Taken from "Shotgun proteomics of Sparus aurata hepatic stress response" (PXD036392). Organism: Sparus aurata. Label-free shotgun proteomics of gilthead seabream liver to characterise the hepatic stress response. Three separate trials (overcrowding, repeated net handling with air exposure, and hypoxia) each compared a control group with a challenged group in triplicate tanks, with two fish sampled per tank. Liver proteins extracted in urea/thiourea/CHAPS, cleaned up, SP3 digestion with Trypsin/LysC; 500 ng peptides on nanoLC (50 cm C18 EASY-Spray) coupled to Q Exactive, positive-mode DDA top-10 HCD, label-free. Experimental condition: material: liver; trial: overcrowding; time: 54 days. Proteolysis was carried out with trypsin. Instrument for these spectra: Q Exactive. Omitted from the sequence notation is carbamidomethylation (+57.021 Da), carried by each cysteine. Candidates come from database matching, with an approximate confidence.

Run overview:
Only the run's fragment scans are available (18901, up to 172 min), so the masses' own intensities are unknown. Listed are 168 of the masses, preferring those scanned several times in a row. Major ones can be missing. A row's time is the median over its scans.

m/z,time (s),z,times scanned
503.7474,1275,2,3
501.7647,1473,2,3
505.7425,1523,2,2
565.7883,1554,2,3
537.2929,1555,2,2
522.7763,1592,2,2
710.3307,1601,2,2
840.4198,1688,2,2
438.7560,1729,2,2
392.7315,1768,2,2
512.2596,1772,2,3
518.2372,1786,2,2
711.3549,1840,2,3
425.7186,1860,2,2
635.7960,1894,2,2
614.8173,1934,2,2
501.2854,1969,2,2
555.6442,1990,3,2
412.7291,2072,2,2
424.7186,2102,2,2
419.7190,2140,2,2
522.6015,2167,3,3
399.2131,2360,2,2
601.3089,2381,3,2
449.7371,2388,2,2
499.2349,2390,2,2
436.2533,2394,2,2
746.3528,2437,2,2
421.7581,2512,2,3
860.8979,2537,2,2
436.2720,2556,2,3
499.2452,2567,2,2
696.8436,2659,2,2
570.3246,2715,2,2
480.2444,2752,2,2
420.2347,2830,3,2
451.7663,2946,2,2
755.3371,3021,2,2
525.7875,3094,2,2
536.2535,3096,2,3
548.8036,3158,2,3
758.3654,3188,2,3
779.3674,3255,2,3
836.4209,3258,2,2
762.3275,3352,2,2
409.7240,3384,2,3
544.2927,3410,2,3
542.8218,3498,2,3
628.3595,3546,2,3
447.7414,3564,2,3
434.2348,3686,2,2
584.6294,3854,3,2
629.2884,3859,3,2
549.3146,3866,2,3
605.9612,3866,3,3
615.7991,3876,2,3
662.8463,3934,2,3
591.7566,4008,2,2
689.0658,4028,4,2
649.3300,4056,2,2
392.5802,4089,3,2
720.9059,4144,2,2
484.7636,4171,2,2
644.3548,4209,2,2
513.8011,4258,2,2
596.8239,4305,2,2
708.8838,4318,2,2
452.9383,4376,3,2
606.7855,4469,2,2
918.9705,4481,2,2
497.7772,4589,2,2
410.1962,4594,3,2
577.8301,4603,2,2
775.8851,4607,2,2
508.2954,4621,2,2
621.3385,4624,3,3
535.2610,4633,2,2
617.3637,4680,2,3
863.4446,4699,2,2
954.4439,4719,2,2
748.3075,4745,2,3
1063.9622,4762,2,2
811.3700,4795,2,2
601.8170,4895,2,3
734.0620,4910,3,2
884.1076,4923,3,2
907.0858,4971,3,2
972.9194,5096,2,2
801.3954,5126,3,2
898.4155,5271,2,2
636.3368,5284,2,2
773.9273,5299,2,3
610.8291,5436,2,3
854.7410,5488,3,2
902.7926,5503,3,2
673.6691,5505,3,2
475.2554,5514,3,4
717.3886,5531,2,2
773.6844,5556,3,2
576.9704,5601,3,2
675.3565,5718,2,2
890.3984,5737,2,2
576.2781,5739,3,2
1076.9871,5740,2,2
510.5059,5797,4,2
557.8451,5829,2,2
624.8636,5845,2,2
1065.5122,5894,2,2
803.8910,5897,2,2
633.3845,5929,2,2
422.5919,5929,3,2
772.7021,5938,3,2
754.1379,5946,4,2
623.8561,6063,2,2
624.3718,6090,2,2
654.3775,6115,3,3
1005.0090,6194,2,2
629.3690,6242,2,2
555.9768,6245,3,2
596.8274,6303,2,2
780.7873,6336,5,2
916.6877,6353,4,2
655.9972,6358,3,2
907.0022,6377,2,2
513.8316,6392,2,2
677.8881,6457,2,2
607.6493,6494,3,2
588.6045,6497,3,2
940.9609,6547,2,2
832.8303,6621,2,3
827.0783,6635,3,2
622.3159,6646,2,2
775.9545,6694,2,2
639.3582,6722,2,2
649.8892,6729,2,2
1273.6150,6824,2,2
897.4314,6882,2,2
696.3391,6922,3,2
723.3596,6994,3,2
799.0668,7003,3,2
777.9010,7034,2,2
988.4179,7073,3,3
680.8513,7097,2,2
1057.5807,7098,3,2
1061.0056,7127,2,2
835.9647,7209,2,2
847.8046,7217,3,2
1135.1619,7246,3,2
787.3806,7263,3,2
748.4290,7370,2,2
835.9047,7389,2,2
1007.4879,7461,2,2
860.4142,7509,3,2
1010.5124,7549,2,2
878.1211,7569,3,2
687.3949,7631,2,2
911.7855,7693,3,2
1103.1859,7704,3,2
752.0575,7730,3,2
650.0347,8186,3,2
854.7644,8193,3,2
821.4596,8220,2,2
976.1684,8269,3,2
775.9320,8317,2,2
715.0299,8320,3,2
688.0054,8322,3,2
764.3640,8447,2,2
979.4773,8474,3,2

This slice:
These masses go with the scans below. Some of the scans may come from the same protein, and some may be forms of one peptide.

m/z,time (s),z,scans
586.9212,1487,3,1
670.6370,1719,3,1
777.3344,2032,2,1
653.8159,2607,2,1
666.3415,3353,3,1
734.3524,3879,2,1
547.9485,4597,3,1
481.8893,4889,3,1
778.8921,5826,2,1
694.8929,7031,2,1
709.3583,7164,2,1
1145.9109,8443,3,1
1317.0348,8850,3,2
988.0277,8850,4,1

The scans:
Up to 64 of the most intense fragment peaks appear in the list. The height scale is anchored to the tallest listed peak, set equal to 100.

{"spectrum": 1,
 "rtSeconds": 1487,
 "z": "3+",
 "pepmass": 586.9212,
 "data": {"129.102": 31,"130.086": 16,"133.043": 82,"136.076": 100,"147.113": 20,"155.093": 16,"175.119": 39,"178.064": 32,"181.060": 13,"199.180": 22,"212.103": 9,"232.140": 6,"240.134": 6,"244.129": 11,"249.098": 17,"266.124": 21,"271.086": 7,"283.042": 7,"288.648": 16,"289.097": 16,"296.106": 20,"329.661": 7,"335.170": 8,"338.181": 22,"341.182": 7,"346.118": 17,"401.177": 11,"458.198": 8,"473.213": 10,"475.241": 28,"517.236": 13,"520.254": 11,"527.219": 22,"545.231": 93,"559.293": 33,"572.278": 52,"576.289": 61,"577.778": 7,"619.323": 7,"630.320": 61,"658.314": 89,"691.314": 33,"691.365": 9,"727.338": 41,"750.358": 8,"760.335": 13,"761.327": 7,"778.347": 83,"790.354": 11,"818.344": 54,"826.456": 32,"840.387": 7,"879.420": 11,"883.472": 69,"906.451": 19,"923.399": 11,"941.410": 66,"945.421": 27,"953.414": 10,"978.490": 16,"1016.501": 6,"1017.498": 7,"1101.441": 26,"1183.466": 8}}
ID: REDGSICYSDTHYR
Probability correct: 0.99
Also possible: none close
Peak assignments:
133.04: imm. C(cam)
136.08: imm. Y
175.12: y1
288.65: y4++
329.66: b6++
338.18: y2
401.18: b3
458.20: b4
475.24: y3
517.24: a5
527.22: b5-H2O
545.23: b5
576.29: y4
630.32: a6
658.31: b6
691.31: y5
760.34: y6-H2O
761.33: y6-NH3
778.35: y6
790.35: a7
818.34: b7
923.40: y7-H2O
941.41: y7
1101.44: y8
1183.47: b10

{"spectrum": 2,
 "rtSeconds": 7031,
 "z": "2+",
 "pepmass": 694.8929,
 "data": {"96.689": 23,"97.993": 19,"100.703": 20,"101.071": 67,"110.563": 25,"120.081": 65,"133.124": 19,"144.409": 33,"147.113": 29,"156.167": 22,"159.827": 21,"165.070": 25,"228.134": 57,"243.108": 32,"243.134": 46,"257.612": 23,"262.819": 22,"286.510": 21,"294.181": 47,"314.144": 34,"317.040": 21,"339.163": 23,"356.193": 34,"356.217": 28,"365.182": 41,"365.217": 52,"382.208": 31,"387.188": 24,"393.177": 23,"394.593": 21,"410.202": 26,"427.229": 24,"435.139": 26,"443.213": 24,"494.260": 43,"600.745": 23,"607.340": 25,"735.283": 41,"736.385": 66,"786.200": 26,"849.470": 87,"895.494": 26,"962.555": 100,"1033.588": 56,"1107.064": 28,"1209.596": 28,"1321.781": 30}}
ID: LNQALLEIEAFK
Probability correct: 0.99
Also possible: none close
Peak assignments:
101.07: imm. Q
120.08: imm. F
147.11: y1
228.13: b2
243.11: int(NQ)
243.13: int(LE)
294.18: y2
314.14: int(NQA)
339.16: b3-NH3
356.19: b3
356.22: int(LLE)
365.22: y3
410.20: b4-NH3
427.23: b4
443.21: int(EIEA)
494.26: y4
607.34: y5
736.39: y6
849.47: y7
962.56: y8
1033.59: y9

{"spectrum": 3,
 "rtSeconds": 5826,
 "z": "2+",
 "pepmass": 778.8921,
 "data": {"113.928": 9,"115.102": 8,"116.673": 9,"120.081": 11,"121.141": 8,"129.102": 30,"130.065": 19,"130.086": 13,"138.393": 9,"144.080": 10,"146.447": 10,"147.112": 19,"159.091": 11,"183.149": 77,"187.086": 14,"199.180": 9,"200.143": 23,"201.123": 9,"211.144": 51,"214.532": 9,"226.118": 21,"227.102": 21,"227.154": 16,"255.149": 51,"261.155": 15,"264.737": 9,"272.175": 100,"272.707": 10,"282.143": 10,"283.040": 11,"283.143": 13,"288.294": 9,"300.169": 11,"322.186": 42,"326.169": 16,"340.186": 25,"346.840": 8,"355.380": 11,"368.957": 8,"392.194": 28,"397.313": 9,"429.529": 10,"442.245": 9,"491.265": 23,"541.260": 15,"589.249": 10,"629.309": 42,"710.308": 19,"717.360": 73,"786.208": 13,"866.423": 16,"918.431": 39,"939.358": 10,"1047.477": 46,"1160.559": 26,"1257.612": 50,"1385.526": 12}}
ID: WLPLESNPEVMNK
Probability correct: 0.99
Also possible: none close
Peak assignments:
129.10: y1-H2O
130.09: y1-NH3
147.11: y1
159.09: imm. W
183.15: int(LP-CO)
211.14: int(LP)
227.10: int(PE)
261.16: y2
272.18: a2
300.17: b2
326.17: int(PEV)
340.19: int(PLE)
392.19: y3
491.27: y4
541.26: int(PLESN)
629.31: y11++
717.36: y6
918.43: y8
1047.48: y9
1160.56: y10
1257.61: y11

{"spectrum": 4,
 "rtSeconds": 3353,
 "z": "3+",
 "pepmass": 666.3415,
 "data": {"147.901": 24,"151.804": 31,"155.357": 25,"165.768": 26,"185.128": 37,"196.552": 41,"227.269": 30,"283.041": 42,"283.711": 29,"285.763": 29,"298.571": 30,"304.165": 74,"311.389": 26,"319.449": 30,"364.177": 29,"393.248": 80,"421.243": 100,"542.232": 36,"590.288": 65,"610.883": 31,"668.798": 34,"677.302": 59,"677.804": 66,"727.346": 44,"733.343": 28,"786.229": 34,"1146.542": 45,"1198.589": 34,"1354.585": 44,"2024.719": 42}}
ID: GVFVIKPGDEDIHTANER
Probability correct: 0.60
Also possible: none close
Peak assignments:
304.17: b3
364.18: y6++
590.29: y5
677.30: y12++
677.80: y12++ isotope
727.35: y6

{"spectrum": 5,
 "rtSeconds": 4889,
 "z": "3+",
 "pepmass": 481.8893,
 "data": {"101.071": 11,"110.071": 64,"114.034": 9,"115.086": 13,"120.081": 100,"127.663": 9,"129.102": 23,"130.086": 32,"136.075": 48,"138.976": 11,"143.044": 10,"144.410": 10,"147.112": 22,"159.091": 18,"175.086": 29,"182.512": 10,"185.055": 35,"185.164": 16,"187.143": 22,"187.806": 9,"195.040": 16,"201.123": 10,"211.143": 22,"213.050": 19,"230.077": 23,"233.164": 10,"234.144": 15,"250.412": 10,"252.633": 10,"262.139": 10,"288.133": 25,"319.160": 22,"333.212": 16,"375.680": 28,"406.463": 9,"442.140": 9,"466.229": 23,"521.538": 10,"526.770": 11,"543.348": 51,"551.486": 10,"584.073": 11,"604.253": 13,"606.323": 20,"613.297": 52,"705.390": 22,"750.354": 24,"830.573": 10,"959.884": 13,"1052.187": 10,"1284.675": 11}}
ID: DNYSTIHFFGDK
Probability correct: 0.99
Also possible: none close
Peak assignments:
110.07: imm. H
120.08: imm. F
129.10: y1-H2O
130.09: y1-NH3
136.08: imm. Y
147.11: y1
213.05: b2-NH3
230.08: b2
262.14: y2
319.16: y3
375.68: y6++
466.23: y4
613.30: y5
750.35: y6

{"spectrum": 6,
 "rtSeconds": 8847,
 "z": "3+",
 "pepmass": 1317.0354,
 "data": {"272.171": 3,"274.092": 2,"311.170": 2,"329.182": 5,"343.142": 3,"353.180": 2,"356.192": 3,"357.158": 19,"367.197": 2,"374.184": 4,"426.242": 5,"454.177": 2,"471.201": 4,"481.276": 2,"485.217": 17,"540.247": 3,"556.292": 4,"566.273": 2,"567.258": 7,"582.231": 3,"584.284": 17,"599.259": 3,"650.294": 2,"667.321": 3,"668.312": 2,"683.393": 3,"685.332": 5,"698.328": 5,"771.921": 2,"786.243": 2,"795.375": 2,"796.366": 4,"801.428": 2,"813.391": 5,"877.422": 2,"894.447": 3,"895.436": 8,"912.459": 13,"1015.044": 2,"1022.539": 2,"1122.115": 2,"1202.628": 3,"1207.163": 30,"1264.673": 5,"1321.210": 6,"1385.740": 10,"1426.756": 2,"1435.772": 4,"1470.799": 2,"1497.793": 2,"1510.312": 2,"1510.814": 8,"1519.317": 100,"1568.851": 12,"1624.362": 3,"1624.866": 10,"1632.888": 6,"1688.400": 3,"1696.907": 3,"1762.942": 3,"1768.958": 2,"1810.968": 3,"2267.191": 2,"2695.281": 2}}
ID: TLNPMQQVPAVEIDGITLSQSLAVIQYINETRPGPR
Probability correct: 0.99
Also possible: none close
Peak assignments:
272.17: y2
311.17: b3-H2O
329.18: b3
343.14: int(NPM)
356.19: int(QQV)
357.16: int(PMQ)
471.20: int(NPMQ)
485.22: int(PMQQ)
540.25: b5-NH3
584.28: int(PMQQV)
667.32: b6-H2O
668.31: b6-NH3
683.39: y6
685.33: b6
771.92: y13++
795.38: b7-H2O
796.37: b7-NH3
813.39: b7
894.45: b8-H2O
895.44: b8-NH3
912.46: b8
1015.04: y18++
1022.54: y9-NH3
1122.12: y20++
1202.63: y10
1207.16: y22++
1264.67: y23++
1321.21: y24++
1385.74: y25++
1470.80: y27++
1510.31: y28-H2O++
1510.81: y28-NH3++
1519.32: y28++
1568.85: y29++
1624.36: y30-NH3++
1624.87: y30-NH3++ isotope
1632.89: y30++
1688.40: y31-NH3++
1696.91: y31++

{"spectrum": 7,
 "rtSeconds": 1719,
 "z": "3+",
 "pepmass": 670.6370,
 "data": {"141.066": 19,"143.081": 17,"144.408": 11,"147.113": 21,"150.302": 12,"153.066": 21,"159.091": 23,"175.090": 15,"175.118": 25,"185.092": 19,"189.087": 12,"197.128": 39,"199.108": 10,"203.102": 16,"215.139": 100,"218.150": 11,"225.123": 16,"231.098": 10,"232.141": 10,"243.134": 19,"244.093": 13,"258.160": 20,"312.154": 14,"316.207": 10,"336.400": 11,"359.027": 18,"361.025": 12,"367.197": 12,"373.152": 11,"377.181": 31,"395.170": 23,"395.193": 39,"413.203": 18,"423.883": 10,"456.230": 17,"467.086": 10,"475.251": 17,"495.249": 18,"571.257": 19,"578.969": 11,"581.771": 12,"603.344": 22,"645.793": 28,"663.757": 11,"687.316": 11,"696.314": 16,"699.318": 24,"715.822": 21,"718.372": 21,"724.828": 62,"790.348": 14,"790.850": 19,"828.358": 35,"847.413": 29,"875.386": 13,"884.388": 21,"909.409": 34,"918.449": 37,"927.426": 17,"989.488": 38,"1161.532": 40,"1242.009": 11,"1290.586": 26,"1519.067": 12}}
ID: ELSTMGTEGDAAEDKGEAAK
Probability correct: 0.99
Also possible: none close
Peak assignments:
143.08: int(AA)
147.11: y1
189.09: int(ST)
203.10: int(TE-CO)
215.14: a2
218.15: y2
225.12: b2-H2O
231.10: int(TE)
243.13: b2
244.09: int(GDA)
312.15: b3-H2O
413.20: b4-H2O
475.25: y5
495.25: y10++
603.34: y6
645.79: y13++
687.32: y14-H2O++
696.31: y14++
715.82: y15-H2O++
718.37: y7
724.83: y15++
790.35: y16++
790.85: y16++ isotope
847.41: y8
875.39: y18-H2O++
884.39: y18++
918.45: y9
989.49: y10
1161.53: y12
1290.59: y13

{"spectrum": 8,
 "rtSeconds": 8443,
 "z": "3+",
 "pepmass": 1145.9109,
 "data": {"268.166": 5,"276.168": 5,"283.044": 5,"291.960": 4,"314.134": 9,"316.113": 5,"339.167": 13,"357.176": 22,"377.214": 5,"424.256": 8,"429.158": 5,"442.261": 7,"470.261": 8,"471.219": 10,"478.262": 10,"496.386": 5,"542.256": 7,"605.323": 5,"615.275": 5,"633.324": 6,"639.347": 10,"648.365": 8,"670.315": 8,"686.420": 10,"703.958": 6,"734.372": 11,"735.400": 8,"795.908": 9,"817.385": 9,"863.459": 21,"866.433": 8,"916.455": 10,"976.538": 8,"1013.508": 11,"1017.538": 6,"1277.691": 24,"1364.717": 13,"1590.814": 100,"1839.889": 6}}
ID: ELNIYTPVPSSAQAQFVPESPGFIQSGITTTR
Probability correct: 0.90
Also possible: none close
Peak assignments:
276.17: y2
314.13: int(PES)
339.17: b3-H2O
357.18: b3
377.21: y3
470.26: b4
471.22: int(PSSAQ)
478.26: y4
542.26: int(PSSAQA)
615.28: int(PESPGF)
633.32: b5
639.35: y12++
648.37: y6
734.37: b6
735.40: y7
795.91: y15++
863.46: y8
976.54: y9
1277.69: y12
1364.72: y13
1590.81: y15

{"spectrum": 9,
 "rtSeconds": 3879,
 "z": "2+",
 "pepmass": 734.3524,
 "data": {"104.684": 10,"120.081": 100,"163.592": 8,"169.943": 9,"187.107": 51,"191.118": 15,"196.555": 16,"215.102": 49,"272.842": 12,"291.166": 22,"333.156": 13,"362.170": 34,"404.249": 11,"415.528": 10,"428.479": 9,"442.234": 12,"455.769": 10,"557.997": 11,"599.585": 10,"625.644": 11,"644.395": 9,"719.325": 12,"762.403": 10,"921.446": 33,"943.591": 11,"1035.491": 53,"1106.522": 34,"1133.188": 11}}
ID: DVFANGETTELSGK
Probability correct: 0.90
Also possible: none close
Peak assignments:
120.08: imm. F
187.11: a2
215.10: b2
291.17: y3
333.16: int(FAN)
362.17: b3
404.25: y4
921.45: y9
1035.49: y10
1106.52: y11

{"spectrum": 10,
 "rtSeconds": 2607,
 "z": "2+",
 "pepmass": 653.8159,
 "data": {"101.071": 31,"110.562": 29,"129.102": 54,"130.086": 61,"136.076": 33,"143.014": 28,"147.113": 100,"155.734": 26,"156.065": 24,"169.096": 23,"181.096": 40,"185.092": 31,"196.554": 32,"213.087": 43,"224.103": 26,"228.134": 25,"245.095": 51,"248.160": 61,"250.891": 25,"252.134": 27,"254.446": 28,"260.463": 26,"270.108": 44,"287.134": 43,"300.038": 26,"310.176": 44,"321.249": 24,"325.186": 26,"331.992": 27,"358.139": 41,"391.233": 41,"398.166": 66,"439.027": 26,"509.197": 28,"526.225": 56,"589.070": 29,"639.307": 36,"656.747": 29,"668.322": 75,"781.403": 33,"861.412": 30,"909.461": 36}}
ID: (-17.03)-QSAQQKASSSSSK
Probability correct: 0.90
Also possible: none close
Peak assignments:
101.07: imm. Q
129.10: y1-H2O
130.09: y1-NH3
147.11: y1
270.11: b3
287.13: int(SAQ)
398.17: b4
509.20: b5-NH3
526.23: b5
781.40: y8
909.46: y9

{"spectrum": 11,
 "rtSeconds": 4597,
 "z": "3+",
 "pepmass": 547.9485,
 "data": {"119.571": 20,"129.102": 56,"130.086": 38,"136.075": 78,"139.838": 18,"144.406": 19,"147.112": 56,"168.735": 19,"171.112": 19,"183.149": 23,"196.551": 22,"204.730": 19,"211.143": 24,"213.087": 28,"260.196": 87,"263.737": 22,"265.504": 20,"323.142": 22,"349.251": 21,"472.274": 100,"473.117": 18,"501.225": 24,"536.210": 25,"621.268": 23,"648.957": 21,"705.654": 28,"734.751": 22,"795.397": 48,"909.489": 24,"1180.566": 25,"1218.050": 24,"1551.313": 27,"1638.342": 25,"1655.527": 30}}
ID: LPTGYAMIEGHPDLK
Probability correct: 0.90
Also possible: none close
Peak assignments:
129.10: y1-H2O
130.09: y1-NH3
136.08: imm. Y
147.11: y1
183.15: a2
211.14: b2
213.09: int(PD)
260.20: y2
472.27: y4
621.27: int(PTGYAM)
795.40: y7

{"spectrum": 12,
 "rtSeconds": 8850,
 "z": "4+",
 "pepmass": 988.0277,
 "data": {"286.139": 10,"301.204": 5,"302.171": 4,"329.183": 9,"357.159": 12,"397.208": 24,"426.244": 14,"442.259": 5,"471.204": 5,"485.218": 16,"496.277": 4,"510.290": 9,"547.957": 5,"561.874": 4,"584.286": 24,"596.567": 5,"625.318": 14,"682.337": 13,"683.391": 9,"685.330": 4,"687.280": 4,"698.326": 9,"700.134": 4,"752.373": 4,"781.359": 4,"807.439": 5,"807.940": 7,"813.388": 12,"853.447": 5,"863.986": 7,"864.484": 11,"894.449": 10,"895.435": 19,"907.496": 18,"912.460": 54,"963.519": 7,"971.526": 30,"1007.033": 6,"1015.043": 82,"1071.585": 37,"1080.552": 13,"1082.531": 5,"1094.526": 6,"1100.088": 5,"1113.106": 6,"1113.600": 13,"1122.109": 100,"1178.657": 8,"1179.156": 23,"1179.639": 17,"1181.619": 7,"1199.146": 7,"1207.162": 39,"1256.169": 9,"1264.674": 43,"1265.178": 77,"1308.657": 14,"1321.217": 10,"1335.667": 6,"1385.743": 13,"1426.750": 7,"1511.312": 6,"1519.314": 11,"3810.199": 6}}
The same neutral mass as scan 6, in a different charge state and at about the same time. The peaks in common include scan 6's y6, y18++, y20++, y22++, y23++, y24++, y25++ and y28++.
ID: TLNPMQQVPAVEIDGITLSQSLAVIQYINETRPGPR
Probability correct: 0.99
Also possible: none close
Peak assignments:
286.14: int(IDG)
302.17: int(TLS)
329.18: b3
357.16: int(PMQ)
397.21: int(PAVE)
426.24: y4
471.20: int(NPMQ)
485.22: int(PMQQ)
510.29: int(PAVEI)
584.29: int(PMQQV)
625.32: int(PAVEID)
683.39: y6
685.33: b6
807.44: y14++
807.94: y14++ isotope
813.39: b7
863.99: y15++
864.48: y15++ isotope
894.45: b8-H2O
895.44: b8-NH3
907.50: y16++
912.46: b8
971.53: y17++
1015.04: y18++
1071.59: y19++
1080.55: b10
1113.11: y20-H2O++
1113.60: y20-NH3++
1122.11: y20++
1178.66: y21++
1207.16: y22++
1256.17: y23-NH3++
1264.67: y23++
1265.18: y23++ isotope
1308.66: b12
1321.22: y24++
1385.74: y25++
1426.75: y12-NH3
1519.31: y28++

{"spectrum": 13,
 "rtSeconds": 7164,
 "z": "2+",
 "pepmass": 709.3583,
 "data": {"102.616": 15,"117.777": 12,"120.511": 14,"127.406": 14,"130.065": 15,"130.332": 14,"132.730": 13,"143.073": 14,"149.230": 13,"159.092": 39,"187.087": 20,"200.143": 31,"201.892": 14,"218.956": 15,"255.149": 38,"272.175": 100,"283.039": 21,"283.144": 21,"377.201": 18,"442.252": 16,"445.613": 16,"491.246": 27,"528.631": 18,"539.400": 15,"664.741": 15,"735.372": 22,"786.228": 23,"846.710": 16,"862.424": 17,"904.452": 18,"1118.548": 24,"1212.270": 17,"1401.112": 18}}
ID: WIVDWNLNTEK
Probability correct: 0.90
Also possible: none close
Peak assignments:
159.09: imm. W
272.18: a2
377.20: y3
491.25: y4
904.45: y7
1118.55: y9

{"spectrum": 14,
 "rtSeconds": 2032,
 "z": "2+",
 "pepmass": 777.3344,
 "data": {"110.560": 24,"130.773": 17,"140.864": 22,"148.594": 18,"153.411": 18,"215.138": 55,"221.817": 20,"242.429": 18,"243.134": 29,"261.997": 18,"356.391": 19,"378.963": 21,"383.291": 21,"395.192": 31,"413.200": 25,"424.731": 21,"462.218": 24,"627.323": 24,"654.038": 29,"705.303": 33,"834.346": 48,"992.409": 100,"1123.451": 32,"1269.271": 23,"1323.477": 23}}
Compared with scan 7, this peptide measures about 456.23 Da lighter. Recurring here: scan 7's b2. Shifted by that mass: that scan's y9 to 462.22 (y4 here), y12 to 705.30 (y7 here), y13 to 834.35 (y8 here).
ID: ELSTMGTEGDAAEDK
Probability correct: 0.90
Also possible: none close
Peak assignments:
215.14: a2
243.13: b2
413.20: b4-H2O
462.22: y4
705.30: y7
834.35: y8
992.41: y10
1123.45: y11

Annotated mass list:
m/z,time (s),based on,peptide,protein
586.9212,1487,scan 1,REDGSICYSDTHYR,akr1a1a
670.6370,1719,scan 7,ELSTMGTEGDAAEDKGEAAK,CAVIN1
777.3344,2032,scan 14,ELSTMGTEGDAAEDK,CAVIN1
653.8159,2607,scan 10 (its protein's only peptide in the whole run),(-17.03)-QSAQQKASSSSSK,E3 ubiquitin-protein ligase TRIM39-like (A0A671WK17) (rests on one peptide)
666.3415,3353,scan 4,GVFVIKPGDEDIHTANER (uncertain),"ASL, if the peptide is right"
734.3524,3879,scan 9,DVFANGETTELSGK,DHRS1
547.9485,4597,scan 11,LPTGYAMIEGHPDLK,D-serine dehydratase (A0A671YLA9)
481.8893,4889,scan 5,DNYSTIHFFGDK,PMM2
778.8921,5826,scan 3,WLPLESNPEVMNK,UCHL3
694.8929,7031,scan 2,LNQALLEIEAFK,GSTZ1
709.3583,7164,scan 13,WIVDWNLNTEK,EIF3M
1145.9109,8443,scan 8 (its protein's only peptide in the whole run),ELNIYTPVPSSAQAQFVPESPGFIQSGITTTR,apool (rests on one peptide)
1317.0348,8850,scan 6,TLNPMQQVPAVEIDGITLSQSLAVIQYINETRPGPR,GSTZ1
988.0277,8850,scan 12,TLNPMQQVPAVEIDGITLSQSLAVIQYINETRPGPR,GSTZ1

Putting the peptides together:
- Scans 2, 6 and 12: 2 peptides of Maleylacetoacetate isomerase (GSTZ1, A0A671U8C5). These scans cover residues 53-88 and 189-200 of its 216 residues.
- Scans 7 and 14: 2 peptides of Caveolae associated protein 1b (CAVIN1, A0A671V3P7). These scans cover residues 45-64 of its 468 residues.